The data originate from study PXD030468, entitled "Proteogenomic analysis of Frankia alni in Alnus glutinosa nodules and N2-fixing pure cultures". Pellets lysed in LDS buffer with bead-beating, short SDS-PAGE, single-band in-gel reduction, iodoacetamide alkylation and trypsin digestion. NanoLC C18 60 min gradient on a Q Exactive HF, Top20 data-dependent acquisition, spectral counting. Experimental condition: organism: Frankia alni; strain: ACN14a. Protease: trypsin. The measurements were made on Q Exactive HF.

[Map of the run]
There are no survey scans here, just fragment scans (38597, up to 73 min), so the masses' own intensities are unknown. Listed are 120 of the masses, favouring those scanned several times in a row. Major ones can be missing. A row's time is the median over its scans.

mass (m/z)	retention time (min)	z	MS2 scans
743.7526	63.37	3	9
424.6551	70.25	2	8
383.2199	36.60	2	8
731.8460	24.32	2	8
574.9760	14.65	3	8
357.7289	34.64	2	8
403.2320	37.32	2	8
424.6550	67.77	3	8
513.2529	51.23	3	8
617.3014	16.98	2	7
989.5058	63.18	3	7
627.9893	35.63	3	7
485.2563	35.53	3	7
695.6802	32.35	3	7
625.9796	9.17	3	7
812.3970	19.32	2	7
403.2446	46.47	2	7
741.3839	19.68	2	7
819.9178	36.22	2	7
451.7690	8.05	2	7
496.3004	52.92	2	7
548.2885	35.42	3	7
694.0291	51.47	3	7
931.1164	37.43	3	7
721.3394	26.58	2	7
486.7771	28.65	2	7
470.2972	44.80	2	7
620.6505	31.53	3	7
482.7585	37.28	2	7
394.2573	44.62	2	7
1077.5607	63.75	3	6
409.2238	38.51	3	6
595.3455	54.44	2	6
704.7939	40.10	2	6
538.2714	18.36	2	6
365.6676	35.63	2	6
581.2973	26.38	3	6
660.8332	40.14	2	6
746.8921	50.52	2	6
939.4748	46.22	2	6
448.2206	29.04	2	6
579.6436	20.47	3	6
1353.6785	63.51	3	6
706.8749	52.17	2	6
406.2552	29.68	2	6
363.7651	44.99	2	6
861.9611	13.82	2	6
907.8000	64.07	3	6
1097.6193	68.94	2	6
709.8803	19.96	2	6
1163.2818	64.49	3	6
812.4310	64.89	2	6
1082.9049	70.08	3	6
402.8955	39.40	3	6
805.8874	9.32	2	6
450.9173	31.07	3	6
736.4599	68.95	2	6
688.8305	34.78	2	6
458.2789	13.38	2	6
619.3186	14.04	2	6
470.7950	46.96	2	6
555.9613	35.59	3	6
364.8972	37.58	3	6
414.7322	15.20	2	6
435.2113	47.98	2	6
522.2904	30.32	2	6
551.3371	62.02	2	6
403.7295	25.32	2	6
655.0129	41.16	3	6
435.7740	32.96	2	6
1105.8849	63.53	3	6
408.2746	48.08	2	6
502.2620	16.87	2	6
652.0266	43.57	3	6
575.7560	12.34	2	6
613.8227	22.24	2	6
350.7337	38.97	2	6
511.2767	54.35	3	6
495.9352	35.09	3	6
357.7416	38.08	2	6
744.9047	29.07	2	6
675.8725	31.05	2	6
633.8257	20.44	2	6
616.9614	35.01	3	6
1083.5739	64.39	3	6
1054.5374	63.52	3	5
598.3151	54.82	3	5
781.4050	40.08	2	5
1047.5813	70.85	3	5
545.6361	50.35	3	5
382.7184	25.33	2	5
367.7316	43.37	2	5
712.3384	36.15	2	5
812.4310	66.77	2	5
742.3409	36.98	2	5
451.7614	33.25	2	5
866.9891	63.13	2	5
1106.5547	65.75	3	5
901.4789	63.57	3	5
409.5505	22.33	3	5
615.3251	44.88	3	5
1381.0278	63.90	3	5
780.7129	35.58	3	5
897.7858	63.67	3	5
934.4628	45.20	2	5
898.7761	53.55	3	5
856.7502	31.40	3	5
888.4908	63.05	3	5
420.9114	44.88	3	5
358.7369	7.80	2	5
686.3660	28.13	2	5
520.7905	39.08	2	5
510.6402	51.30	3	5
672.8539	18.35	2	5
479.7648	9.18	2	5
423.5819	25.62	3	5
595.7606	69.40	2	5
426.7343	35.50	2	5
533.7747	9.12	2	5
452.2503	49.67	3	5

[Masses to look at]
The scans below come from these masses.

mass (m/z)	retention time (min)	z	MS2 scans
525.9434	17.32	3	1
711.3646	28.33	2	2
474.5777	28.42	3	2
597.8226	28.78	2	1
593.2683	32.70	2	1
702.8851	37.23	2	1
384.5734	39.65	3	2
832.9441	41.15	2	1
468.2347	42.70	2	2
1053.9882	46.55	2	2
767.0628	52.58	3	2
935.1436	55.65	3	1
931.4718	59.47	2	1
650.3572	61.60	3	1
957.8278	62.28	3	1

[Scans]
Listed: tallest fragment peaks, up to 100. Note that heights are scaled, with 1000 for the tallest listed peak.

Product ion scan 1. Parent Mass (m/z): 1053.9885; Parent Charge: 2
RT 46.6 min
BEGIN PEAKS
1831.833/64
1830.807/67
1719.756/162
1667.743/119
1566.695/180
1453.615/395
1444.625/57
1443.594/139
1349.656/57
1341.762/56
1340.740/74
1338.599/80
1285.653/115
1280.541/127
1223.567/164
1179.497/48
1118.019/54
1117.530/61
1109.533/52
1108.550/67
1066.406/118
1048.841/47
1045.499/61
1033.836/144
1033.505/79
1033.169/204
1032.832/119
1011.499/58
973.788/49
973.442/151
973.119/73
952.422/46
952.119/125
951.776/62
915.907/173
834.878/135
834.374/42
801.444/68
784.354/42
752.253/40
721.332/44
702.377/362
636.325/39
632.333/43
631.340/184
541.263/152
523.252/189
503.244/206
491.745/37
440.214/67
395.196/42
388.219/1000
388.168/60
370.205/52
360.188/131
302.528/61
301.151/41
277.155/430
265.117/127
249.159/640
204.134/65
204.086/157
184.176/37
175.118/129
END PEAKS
Assignment: YIYTIDDDC[+57.0215]FVAKDPSGK, probability 0.99
Peak annotations: y_2 = 204.134 | a_2 = 249.159 | int(YT) = 265.117 | b_2 = 277.155 | y_4-H2O = 370.205 | y_4 = 388.219 | b_3 = 440.214 | y_5 = 503.244 | b_4-H2O = 523.252 | b_4 = 541.263 | y_6 = 631.340 | y_7 = 702.377 | y_8 = 801.444 | y_15²⁺ = 834.374 | y_16²⁺ = 915.907 | b_16²⁺ = 952.422 | y_10 = 1108.550 | y_11 = 1223.567 | y_12 = 1338.599 | y_13 = 1453.615 | y_14 = 1566.695 | y_15 = 1667.743 | b_14 = 1719.756 | y_16 = 1830.807

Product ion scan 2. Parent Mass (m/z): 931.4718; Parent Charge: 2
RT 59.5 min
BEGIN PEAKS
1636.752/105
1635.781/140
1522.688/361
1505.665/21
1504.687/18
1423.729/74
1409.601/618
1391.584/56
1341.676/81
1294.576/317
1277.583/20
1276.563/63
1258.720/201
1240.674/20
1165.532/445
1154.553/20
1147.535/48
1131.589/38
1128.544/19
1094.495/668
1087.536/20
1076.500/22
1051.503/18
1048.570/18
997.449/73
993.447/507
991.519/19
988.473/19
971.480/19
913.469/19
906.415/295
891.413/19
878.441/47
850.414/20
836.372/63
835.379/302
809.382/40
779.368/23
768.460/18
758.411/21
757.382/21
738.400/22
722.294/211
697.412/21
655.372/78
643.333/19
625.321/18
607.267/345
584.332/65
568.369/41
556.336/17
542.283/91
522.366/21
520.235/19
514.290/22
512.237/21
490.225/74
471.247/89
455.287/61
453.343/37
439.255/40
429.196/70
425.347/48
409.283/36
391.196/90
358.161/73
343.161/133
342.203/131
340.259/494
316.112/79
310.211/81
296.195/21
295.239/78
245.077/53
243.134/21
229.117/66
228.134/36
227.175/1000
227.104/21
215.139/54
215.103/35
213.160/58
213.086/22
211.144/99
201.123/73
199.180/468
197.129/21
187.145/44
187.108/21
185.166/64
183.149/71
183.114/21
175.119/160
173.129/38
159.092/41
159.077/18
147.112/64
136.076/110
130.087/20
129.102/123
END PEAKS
Assignment: ILLLDEATSALDSESER, probability 0.50 / LLLLDEATSALDSESER, probability 0.50
I/L variants: identical fragment masses.
Peak annotations (top candidate): int(SA) = 159.077 | y_1 = 175.119 | a_2 = 199.180 | int(LD-CO) = 201.123 | b_2 = 227.175 | int(LD) = 229.117 | int(DE) = 245.077 | int(DEA) = 316.112 | b_3 = 340.259 | int(LLD) = 342.203 | int(LDE) = 358.161 | y_3 = 391.196 | a_4 = 425.347 | int(LDEA) = 429.196 | b_4 = 453.343 | int(LLLD) = 455.287 | int(LLDE) = 471.247 | y_4 = 520.235 | b_5 = 568.369 | y_5 = 607.267 | b_6 = 697.412 | y_6 = 722.294 | y_15-H2O²⁺ = 809.382 | y_7 = 835.379 | y_8 = 906.415 | y_9 = 993.447 | y_10 = 1094.495 | y_11 = 1165.532 | y_12-H2O = 1276.563 | y_12 = 1294.576 | y_13-H2O = 1391.584 | y_13 = 1409.601 | y_14-H2O = 1504.687 | y_14-NH3 = 1505.665 | y_14 = 1522.688 | y_15 = 1635.781

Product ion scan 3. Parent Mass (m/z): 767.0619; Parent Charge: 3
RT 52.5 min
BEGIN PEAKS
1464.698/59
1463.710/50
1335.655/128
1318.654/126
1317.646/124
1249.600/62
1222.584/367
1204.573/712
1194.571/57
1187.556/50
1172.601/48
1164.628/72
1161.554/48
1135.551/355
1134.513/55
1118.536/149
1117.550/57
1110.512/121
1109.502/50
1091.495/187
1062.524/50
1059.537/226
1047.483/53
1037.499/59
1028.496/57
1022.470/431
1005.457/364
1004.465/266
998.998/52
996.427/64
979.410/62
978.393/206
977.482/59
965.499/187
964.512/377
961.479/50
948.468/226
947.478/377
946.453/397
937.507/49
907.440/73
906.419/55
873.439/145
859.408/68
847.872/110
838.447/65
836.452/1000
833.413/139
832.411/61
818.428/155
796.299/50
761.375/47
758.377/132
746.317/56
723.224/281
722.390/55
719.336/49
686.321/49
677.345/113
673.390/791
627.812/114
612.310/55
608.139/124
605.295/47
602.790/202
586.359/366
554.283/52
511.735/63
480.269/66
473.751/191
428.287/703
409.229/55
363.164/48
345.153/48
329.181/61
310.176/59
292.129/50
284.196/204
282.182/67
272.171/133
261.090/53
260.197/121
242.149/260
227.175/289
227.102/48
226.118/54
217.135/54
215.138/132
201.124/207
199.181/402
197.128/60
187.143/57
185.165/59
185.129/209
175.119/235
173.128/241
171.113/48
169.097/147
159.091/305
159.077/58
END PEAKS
Assignment: ILWANHGDDISIQYSGTPALK, probability 0.50 / ILWANHGDDISLQYSGTPALK, probability 0.50
I/L variants: identical fragment masses.
Peak annotations (top candidate): int(GT) = 159.077 | imm(W) = 159.091 | int(PA) = 169.097 | int(IS-CO) = 173.128 | int(AL) = 185.129 | a_2 = 199.181 | int(IS) = 201.124 | b_2 = 227.175 | int(IQ) = 242.149 | y_2 = 260.197 | int(PAL) = 282.182 | int(QY) = 292.129 | int(SIQ) = 329.181 | y_4 = 428.287 | y_9-H2O²⁺ = 473.751 | b_9²⁺ = 511.735 | y_6 = 586.359 | b_11-H2O²⁺ = 602.790 | y_7 = 673.390 | y_8 = 836.452 | b_8 = 907.440 | y_9-NH3 = 947.478 | y_9 = 964.512 | b_9-H2O = 1004.465 | b_9 = 1022.470 | y_19-NH3²⁺ = 1028.496 | b_10-H2O = 1117.550 | b_10-NH3 = 1118.536 | b_10 = 1135.551 | y_11 = 1164.628 | b_11-H2O = 1204.573 | b_11 = 1222.584 | b_12-H2O = 1317.646 | b_12-NH3 = 1318.654 | b_12 = 1335.655 | b_13 = 1463.710

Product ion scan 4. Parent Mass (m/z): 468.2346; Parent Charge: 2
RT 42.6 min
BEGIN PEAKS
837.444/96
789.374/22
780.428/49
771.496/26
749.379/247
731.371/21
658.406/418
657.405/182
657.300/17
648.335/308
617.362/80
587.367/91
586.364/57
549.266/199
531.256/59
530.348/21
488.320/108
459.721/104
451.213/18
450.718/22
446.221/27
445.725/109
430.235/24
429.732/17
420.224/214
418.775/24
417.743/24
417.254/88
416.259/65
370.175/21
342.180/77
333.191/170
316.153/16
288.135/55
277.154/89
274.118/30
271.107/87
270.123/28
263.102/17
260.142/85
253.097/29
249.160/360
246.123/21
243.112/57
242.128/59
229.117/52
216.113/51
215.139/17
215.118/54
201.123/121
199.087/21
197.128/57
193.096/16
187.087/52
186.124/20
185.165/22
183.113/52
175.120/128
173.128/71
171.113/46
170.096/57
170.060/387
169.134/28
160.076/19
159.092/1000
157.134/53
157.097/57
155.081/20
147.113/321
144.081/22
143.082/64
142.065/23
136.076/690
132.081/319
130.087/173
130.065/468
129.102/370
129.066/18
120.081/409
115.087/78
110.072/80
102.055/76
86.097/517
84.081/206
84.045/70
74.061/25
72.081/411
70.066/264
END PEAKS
Assignment: not identified

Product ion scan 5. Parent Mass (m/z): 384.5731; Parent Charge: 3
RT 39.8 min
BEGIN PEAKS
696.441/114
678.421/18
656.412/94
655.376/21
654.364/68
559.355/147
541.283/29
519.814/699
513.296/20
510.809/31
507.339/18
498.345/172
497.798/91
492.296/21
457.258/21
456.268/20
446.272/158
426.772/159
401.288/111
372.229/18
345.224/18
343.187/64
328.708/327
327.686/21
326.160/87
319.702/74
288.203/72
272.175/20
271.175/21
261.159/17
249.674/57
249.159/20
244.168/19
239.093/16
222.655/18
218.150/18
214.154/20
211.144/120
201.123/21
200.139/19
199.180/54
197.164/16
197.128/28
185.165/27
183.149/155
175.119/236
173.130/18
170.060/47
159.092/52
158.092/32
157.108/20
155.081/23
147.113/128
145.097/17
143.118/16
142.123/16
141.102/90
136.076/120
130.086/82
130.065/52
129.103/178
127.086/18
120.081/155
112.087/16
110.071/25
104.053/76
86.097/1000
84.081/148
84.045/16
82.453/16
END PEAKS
Assignment: LWRPTPLIR, probability 0.99
Peak annotations: imm(L/I) = 86.097 | imm(R-NH3) = 112.087 | y_1-H2O = 157.108 | y_1-NH3 = 158.092 | imm(W) = 159.092 | y_1 = 175.119 | int(PL-CO) = 183.149 | int(PL) = 211.144 | y_4²⁺ = 249.674 | y_2-NH3 = 271.175 | a_2 = 272.175 | y_2 = 288.203 | b_5²⁺ = 327.686 | int(WR) = 343.187 | y_3 = 401.288 | y_7²⁺ = 426.772 | b_3 = 456.268 | y_4 = 498.345 | y_8-H2O²⁺ = 510.809 | y_8²⁺ = 519.814 | b_5 = 654.364 | y_6-H2O = 678.421 | y_6 = 696.441

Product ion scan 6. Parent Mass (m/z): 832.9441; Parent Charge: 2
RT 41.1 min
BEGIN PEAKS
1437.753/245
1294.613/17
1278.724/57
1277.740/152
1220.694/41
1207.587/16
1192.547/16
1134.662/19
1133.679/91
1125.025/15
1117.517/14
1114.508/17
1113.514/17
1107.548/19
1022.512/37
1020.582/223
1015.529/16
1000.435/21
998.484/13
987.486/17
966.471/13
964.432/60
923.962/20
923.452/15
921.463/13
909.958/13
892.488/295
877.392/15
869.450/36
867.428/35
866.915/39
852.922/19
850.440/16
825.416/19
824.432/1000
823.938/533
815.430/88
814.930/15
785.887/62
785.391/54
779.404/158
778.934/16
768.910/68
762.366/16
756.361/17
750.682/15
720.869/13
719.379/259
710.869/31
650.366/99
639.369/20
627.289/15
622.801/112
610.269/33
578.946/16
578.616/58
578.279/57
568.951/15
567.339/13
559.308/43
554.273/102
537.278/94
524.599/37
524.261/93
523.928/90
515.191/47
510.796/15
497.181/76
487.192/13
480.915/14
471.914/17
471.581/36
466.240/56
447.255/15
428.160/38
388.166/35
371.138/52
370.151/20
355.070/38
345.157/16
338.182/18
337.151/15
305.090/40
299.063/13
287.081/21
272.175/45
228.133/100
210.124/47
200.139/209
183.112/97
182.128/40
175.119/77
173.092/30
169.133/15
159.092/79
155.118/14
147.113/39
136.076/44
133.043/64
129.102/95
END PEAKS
Assignment: QVC[+57.0215]GSLKLELAQYR, probability 0.99
Peak annotations: imm(C(cam)) = 133.043 | imm(Y) = 136.076 | y_1 = 175.119 | a_2 = 200.139 | b_2-H2O = 210.124 | b_2 = 228.133 | int(C[+57.0215]GS-H2O) = 287.081 | int(C[+57.0215]GS) = 305.090 | y_2 = 338.182 | b_3-H2O = 370.151 | b_3-NH3 = 371.138 | b_3 = 388.166 | b_4-NH3 = 428.160 | y_3 = 466.240 | y_8²⁺ = 510.796 | b_5-NH3 = 515.191 | y_4 = 537.278 | y_9²⁺ = 567.339 | b_6-H2O = 627.289 | y_11²⁺ = 639.369 | y_5 = 650.366 | y_12-NH3²⁺ = 710.869 | y_12²⁺ = 719.379 | y_13²⁺ = 768.910 | y_6 = 779.404 | precursor-H2O²⁺ = 823.938 | precursor-NH3²⁺ = 824.432 | b_8-NH3 = 869.450 | y_7 = 892.488 | b_9 = 1015.529 | y_8 = 1020.582 | y_9 = 1133.679 | y_10 = 1220.694 | y_12 = 1437.753

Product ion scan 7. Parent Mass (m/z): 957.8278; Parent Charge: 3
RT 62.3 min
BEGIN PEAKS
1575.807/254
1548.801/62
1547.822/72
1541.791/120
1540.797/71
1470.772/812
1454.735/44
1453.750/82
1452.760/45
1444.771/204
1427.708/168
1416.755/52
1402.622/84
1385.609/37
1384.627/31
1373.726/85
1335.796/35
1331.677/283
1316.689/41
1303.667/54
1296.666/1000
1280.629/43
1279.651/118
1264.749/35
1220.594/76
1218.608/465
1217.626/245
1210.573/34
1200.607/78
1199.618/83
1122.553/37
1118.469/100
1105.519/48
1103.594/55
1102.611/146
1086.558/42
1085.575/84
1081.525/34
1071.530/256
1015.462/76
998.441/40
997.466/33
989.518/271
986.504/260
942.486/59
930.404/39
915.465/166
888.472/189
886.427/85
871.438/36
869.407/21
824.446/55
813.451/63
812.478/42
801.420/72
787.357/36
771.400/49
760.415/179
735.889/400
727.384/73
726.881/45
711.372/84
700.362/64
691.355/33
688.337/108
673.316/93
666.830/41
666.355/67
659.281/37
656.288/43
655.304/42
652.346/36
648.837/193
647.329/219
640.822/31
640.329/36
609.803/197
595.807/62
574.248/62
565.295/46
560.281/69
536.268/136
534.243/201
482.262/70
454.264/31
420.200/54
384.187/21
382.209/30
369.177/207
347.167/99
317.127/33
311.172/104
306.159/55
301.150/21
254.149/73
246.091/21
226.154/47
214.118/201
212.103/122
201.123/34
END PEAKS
Assignment: IDRLSDIEEFILMPNVANLQNVGDR, probability 0.99
Peak annotations: a_2 = 201.123 | int(PN) = 212.103 | int(NV) = 214.118 | int(PNV) = 311.172 | y_3 = 347.167 | int(PNVA) = 382.209 | b_9²⁺ = 536.268 | y_5 = 560.281 | b_10²⁺ = 609.803 | y_12-NH3²⁺ = 640.329 | y_12²⁺ = 648.837 | b_11²⁺ = 666.355 | y_6 = 688.337 | b_6 = 700.362 | y_7 = 801.420 | b_7 = 813.451 | y_8 = 915.465 | b_8 = 942.486 | y_9 = 986.504 | b_9 = 1071.530 | y_10 = 1085.575 | y_19²⁺ = 1086.558 | y_11 = 1199.618 | b_10 = 1218.608 | y_12-NH3 = 1279.651 | y_12 = 1296.666 | b_11 = 1331.677 | y_13 = 1427.708 | b_12 = 1444.771 | y_14 = 1540.797 | y_14+i = 1541.791 | a_13 = 1547.822 | b_13 = 1575.807

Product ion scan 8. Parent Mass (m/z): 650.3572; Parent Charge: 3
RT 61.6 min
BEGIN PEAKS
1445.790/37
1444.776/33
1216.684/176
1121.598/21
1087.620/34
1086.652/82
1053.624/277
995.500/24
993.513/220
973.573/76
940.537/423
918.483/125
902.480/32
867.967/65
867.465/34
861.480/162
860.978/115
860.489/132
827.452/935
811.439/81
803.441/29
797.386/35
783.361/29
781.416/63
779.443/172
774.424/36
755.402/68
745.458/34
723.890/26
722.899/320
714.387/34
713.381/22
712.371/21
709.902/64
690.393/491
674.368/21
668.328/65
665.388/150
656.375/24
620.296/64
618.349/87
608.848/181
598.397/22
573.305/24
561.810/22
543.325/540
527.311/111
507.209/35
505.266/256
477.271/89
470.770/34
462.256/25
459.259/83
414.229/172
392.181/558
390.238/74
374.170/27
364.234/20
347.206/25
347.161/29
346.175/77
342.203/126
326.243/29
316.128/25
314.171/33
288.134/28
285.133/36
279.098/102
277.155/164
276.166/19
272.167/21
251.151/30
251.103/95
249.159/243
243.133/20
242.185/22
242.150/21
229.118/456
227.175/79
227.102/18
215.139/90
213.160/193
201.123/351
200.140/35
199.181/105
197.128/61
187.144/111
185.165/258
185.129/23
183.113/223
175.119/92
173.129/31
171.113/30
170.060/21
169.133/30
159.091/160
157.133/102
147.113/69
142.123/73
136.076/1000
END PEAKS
Assignment: LDYLDLYLIHFPVATR, probability 0.99
Peak annotations: imm(Y) = 136.076 | int(PV-CO) = 169.133 | int(VA) = 171.113 | y_1 = 175.119 | int(PV) = 197.128 | int(LI-CO) = 199.181 | a_2 = 201.123 | int(LI) = 227.175 | b_2 = 229.118 | int(YL-CO) = 249.159 | int(DY-CO) = 251.103 | int(IH) = 251.151 | y_5²⁺ = 272.167 | y_2 = 276.166 | int(YL) = 277.155 | int(DY) = 279.098 | int(HF) = 285.133 | int(LDL) = 342.203 | y_3 = 347.206 | int(LIH) = 364.234 | b_3-H2O = 374.170 | int(LYL) = 390.238 | b_3 = 392.181 | y_7²⁺ = 414.229 | y_8-NH3²⁺ = 462.256 | y_8²⁺ = 470.770 | a_4 = 477.271 | b_4 = 505.266 | int(DYLD) = 507.209 | y_9²⁺ = 527.311 | y_5 = 543.325 | y_10²⁺ = 608.848 | b_5 = 620.296 | y_11-H2O²⁺ = 656.375 | y_11²⁺ = 665.388 | y_6 = 690.393 | y_12-NH3²⁺ = 714.387 | y_12²⁺ = 722.899 | y_13²⁺ = 779.443 | y_7 = 827.452 | y_14²⁺ = 860.978 | y_14²⁺+i = 861.480 | y_15²⁺ = 918.483 | y_8 = 940.537 | y_9 = 1053.624 | y_10 = 1216.684 | y_12 = 1444.776 | y_12+i = 1445.790

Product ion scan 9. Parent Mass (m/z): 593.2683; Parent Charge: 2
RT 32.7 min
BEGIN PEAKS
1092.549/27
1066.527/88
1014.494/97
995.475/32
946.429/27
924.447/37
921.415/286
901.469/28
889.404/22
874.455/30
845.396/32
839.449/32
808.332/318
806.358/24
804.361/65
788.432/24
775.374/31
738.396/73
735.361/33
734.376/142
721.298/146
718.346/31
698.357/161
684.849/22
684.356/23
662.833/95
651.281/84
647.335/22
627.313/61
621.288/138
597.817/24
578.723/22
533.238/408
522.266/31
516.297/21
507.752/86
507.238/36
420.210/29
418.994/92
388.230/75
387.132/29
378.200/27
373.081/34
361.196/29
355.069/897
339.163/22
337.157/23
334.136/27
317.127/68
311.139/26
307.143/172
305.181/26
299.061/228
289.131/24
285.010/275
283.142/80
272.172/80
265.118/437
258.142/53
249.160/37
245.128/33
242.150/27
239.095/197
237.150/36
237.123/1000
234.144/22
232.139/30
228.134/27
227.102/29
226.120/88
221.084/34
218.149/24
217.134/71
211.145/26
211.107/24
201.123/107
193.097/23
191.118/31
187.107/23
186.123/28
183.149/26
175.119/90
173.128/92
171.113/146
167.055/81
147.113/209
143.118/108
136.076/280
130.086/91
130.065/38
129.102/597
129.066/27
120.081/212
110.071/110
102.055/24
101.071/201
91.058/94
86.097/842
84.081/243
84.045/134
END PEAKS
Assignment: TYLSGMPEC[+57.0215]K, probability 0.99
Peak annotations: imm(E-H2O) = 84.045 | imm(K-NH3) = 84.081 | imm(L/I) = 86.097 | imm(E) = 102.055 | y_1-H2O = 129.102 | y_1-NH3 = 130.086 | imm(Y) = 136.076 | y_1 = 147.113 | a_2 = 237.123 | int(LSG) = 258.142 | b_2 = 265.118 | y_2-H2O = 289.131 | y_2 = 307.143 | b_3 = 378.200 | int(PEC[+57.0215]) = 387.132 | y_4 = 533.238 | y_6 = 721.298 | y_7 = 808.332 | y_8 = 921.415

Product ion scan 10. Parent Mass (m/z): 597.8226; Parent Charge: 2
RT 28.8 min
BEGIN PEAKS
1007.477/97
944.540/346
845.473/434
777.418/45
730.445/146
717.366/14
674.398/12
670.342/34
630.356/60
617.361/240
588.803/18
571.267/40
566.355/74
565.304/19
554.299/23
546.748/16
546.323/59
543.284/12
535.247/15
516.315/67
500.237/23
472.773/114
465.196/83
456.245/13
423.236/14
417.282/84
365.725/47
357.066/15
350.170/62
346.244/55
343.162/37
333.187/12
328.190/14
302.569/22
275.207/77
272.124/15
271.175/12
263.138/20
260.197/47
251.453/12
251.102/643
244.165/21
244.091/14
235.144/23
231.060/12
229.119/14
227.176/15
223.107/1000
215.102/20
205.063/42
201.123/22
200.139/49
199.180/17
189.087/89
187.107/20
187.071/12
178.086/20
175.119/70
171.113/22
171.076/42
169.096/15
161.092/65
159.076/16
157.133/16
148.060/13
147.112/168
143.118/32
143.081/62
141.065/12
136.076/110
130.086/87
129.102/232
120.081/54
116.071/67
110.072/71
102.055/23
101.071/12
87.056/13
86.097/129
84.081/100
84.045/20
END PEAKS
Assignment: unknown

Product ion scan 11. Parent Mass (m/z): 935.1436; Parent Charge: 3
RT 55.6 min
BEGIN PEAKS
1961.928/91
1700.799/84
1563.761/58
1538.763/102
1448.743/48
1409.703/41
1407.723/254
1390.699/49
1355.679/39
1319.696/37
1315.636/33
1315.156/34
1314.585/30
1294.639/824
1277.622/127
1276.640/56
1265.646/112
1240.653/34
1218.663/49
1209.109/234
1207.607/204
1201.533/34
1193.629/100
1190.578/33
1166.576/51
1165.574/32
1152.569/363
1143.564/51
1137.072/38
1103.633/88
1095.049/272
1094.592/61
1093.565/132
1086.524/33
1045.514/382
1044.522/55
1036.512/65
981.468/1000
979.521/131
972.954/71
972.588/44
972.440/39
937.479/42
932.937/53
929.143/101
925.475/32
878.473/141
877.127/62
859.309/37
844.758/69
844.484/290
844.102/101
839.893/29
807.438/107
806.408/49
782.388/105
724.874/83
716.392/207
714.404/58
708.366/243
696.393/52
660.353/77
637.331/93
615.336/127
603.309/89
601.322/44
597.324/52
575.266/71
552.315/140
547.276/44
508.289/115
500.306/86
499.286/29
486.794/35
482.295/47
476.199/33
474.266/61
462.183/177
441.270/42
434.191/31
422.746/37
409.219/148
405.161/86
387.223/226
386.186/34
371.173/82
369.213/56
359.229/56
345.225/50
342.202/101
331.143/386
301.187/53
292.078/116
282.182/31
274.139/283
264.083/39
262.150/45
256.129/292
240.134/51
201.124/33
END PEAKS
Assignment: SSVLLDVKPWDDETDMKKLEEAVR, probability 0.50 / SSVILDVKPWDDETDMKKLEEAVR, probability 0.50
I/L variants: identical fragment masses.
Peak annotations (top candidate): b_3-H2O = 256.129 | b_3 = 274.139 | int(LLD) = 342.202 | y_3 = 345.225 | a_4 = 359.229 | b_4-H2O = 369.213 | b_4 = 387.223 | y_7²⁺ = 422.746 | int(VLLD) = 441.270 | y_4 = 474.266 | b_5-H2O = 482.295 | y_8²⁺ = 486.794 | b_5 = 500.306 | y_9²⁺ = 552.315 | b_6-H2O = 597.324 | y_10-NH3²⁺ = 601.322 | y_5 = 603.309 | b_6 = 615.336 | y_11²⁺ = 660.353 | b_7-H2O = 696.393 | b_7 = 714.404 | y_6 = 716.392 | y_12²⁺ = 724.874 | y_13²⁺ = 782.388 | y_14²⁺ = 839.893 | y_21³⁺ = 844.102 | y_7 = 844.484 | y_22³⁺ = 877.127 | precursor-H2O³⁺ = 929.143 | y_15²⁺ = 932.937 | y_8 = 972.588 | y_16-NH3²⁺ = 972.954 | y_16²⁺ = 981.468 | y_17-H2O²⁺ = 1036.512 | b_18²⁺ = 1044.522 | y_17²⁺ = 1045.514 | y_18-NH3²⁺ = 1086.524 | y_18²⁺ = 1095.049 | y_9 = 1103.633 | y_19-H2O²⁺ = 1143.564 | y_19²⁺ = 1152.569 | b_20²⁺ = 1165.574 | y_20²⁺ = 1209.109 | y_10 = 1218.663 | b_11 = 1240.653 | b_23²⁺ = 1315.156 | y_11 = 1319.696 | b_12 = 1355.679 | y_12 = 1448.743 | y_13 = 1563.761 | b_15 = 1700.799 | y_16 = 1961.928
Further peaks fit a co-eluting peptide: AVC[+57.0215]MISNNTAVAEVFSR [z=2] - y_2 = 262.150 | b_3 = 331.143 | y_3 = 409.219 | b_4 = 462.183 | y_4 = 508.289 | b_5 = 575.266 | y_5 = 637.331 | y_6 = 708.366 | y_7 = 807.438 | y_8 = 878.473 | y_9 = 979.521 | y_10 = 1093.565 | y_11 = 1207.607 | y_12 = 1294.639 | y_13 = 1407.723 | y_14 = 1538.763

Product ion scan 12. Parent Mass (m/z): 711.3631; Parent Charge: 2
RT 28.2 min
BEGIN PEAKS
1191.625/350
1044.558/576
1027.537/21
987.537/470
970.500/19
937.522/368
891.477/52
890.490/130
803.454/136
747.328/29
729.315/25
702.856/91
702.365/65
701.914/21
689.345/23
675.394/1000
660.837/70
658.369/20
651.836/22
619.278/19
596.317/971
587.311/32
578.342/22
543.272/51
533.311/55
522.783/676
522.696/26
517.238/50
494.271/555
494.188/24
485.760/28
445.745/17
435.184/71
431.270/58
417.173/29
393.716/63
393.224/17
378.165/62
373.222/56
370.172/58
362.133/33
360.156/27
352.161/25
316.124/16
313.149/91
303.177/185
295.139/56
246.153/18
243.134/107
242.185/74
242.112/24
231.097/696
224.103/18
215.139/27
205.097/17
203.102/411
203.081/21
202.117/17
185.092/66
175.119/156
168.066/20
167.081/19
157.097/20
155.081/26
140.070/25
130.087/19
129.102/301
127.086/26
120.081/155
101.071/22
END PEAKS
Assignment: TEFGPSQPFKGAR, probability 0.99
Peak annotations: imm(Q) = 101.071 | imm(F) = 120.081 | int(GP-CO) = 127.086 | int(GP) = 155.081 | int(PS-CO) = 157.097 | int(PS-H2O) = 167.081 | y_1 = 175.119 | int(PS) = 185.092 | a_2 = 203.102 | int(FG) = 205.097 | int(GPS-H2O) = 224.103 | b_2 = 231.097 | int(GPS) = 242.112 | y_2 = 246.153 | int(PSQ-H2O) = 295.139 | y_3 = 303.177 | int(PSQ) = 313.149 | b_3-H2O = 360.156 | int(GPSQ) = 370.172 | int(PFK) = 373.222 | b_3 = 378.165 | y_7-NH3²⁺ = 393.716 | b_4-H2O = 417.173 | y_4 = 431.270 | b_4 = 435.184 | y_8²⁺ = 445.745 | y_9-NH3²⁺ = 485.760 | y_9²⁺ = 494.271 | y_10²⁺ = 522.783 | y_5 = 578.342 | y_11-H2O²⁺ = 587.311 | y_11²⁺ = 596.317 | b_6 = 619.278 | y_12-H2O²⁺ = 651.836 | y_6-NH3 = 658.369 | y_12²⁺ = 660.837 | y_6 = 675.394 | precursor-H2O²⁺ = 702.365 | precursor-NH3²⁺ = 702.856 | b_7-H2O = 729.315 | b_7 = 747.328 | y_7 = 803.454 | y_8 = 890.490 | y_9-NH3 = 970.500 | y_9 = 987.537 | y_10-NH3 = 1027.537 | y_10 = 1044.558 | y_11 = 1191.625

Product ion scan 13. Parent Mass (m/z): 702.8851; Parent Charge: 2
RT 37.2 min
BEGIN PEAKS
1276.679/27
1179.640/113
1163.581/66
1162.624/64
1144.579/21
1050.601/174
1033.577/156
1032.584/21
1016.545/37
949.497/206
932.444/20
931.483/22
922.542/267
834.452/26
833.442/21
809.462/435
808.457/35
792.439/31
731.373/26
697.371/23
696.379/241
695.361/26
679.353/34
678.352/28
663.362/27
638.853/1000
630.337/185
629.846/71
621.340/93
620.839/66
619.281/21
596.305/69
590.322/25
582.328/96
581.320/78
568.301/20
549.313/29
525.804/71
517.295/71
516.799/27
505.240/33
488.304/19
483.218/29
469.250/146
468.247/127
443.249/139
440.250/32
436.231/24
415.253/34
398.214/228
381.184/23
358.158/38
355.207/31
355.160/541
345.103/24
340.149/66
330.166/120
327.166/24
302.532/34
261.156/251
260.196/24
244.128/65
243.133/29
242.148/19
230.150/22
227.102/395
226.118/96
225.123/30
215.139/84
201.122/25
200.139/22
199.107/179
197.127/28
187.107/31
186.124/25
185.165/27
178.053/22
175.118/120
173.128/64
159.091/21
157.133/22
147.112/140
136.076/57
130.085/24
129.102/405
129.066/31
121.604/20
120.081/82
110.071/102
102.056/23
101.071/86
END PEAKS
Assignment: GAPEQILNLAHNK, probability 0.99
Peak annotations: a_2 = 101.071 | imm(E) = 102.056 | imm(H) = 110.071 | b_2 = 129.066 | y_1-H2O = 129.102 | y_1-NH3 = 130.085 | y_1 = 147.112 | int(PE-CO) = 199.107 | b_3 = 226.118 | int(PE) = 227.102 | int(QI) = 242.148 | y_2-NH3 = 244.128 | y_2 = 261.156 | a_4 = 327.166 | b_4 = 355.160 | y_3-NH3 = 381.184 | y_3 = 398.214 | int(NLAH) = 436.231 | int(PEQI) = 468.247 | y_4 = 469.250 | b_5 = 483.218 | y_9-NH3²⁺ = 517.295 | y_9²⁺ = 525.804 | y_10-H2O²⁺ = 581.320 | y_5 = 582.328 | y_10²⁺ = 590.322 | b_6 = 596.305 | y_11-H2O²⁺ = 629.846 | y_11-NH3²⁺ = 630.337 | y_11²⁺ = 638.853 | y_6-NH3 = 679.353 | y_6 = 696.379 | y_7-NH3 = 792.439 | y_7 = 809.462 | y_8 = 922.542 | y_9-NH3 = 1033.577 | y_9 = 1050.601 | y_10-NH3 = 1162.624 | y_10 = 1179.640 | y_11 = 1276.679

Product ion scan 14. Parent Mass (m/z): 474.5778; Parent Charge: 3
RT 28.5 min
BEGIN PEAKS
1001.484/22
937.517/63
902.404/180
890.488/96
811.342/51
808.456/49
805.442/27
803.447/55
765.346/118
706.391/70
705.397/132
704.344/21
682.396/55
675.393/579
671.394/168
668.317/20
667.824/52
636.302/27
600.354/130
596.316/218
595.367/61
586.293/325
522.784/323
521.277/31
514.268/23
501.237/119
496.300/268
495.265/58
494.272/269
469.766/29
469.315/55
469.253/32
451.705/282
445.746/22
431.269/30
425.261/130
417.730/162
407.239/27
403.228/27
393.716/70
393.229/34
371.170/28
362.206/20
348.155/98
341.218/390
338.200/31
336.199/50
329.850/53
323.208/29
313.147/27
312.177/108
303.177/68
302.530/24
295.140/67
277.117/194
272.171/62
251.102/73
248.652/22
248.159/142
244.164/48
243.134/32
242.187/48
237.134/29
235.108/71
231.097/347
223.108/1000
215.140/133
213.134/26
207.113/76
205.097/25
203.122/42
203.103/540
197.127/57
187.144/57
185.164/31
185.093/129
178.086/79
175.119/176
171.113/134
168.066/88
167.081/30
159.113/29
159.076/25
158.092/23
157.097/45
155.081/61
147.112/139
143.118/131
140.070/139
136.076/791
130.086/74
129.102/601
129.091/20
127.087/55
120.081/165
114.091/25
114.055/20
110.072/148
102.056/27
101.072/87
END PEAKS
Same neutral mass as scan 12, in a different charge state and at about the same time. Shared peaks include scan 12's y_4, y_6, y_7, y_8, y_8²⁺, y_9²⁺, y_10²⁺ and y_11²⁺.
Assignment: TEFGPSQPFKGAR, probability 0.99
Peak annotations: imm(Q) = 101.072 | imm(E) = 102.056 | imm(F) = 120.081 | y_1-NH3 = 158.092 | y_1 = 175.119 | a_2 = 203.103 | b_2 = 231.097 | int(PSQ-H2O) = 295.140 | y_3 = 303.177 | int(PSQ) = 313.147 | y_6²⁺ = 338.200 | y_7-NH3²⁺ = 393.716 | y_4 = 431.269 | y_8²⁺ = 445.746 | y_9²⁺ = 494.272 | y_10-NH3²⁺ = 514.268 | y_10²⁺ = 522.784 | y_11²⁺ = 596.316 | y_6 = 675.393 | y_7 = 803.447 | y_8 = 890.488
Further peaks fit a co-eluting peptide: ELLKPSASVALHR [z=3] - b_2 = 243.134 | y_2 = 312.177 | y_3 = 425.261 | y_4 = 496.300 | y_5 = 595.367 | y_6 = 682.396 | y_9 = 937.517

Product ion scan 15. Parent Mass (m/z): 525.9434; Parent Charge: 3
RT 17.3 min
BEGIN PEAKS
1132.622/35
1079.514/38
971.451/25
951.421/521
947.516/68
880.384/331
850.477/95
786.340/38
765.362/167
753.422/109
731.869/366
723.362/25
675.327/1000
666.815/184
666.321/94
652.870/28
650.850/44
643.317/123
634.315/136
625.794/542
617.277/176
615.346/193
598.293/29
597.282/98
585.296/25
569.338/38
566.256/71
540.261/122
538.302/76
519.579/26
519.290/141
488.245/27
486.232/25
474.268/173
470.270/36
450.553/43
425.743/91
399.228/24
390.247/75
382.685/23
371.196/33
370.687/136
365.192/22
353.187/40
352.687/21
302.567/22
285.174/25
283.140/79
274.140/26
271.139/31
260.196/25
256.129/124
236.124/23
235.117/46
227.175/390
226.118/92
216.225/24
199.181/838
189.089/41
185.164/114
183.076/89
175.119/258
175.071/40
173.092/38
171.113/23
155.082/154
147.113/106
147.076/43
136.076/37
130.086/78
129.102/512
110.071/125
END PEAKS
Assignment: ILVGNKADMDESKR, probability 0.99
Peak annotations: y_1 = 175.119 | a_2 = 199.181 | b_2 = 227.175 | int(VGN) = 271.139 | y_3 = 390.247 | y_12³⁺ = 450.553 | y_13³⁺ = 488.245 | y_4 = 519.290 | y_9²⁺ = 540.261 | y_10²⁺ = 597.282 | y_11²⁺ = 625.794 | y_5 = 634.315 | y_12-H2O²⁺ = 666.321 | y_12-NH3²⁺ = 666.815 | y_12²⁺ = 675.327 | y_13-NH3²⁺ = 723.362 | y_13²⁺ = 731.869 | y_6 = 765.362 | y_7 = 880.384 | y_8 = 951.421 | y_9 = 1079.514

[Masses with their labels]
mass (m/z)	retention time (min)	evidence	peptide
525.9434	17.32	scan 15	ILVGNKADMDESKR
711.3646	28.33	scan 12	TEFGPSQPFKGAR
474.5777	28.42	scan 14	TEFGPSQPFKGAR
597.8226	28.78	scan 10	unknown
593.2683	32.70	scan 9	TYLSGMPEC[+57.0215]K
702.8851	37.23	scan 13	GAPEQILNLAHNK
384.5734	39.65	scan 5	LWRPTPLIR
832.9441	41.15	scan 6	QVC[+57.0215]GSLKLELAQYR
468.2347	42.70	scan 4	unknown
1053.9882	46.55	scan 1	YIYTIDDDC[+57.0215]FVAKDPSGK
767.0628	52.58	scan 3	ILWANHGDDISIQYSGTPALK (I or L uncertain)
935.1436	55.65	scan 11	SSVLLDVKPWDDETDMKKLEEAVR (I or L uncertain)
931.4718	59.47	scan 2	ILLLDEATSALDSESER (I or L uncertain)
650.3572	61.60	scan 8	LDYLDLYLIHFPVATR
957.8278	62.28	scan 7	IDRLSDIEEFILMPNVANLQNVGDR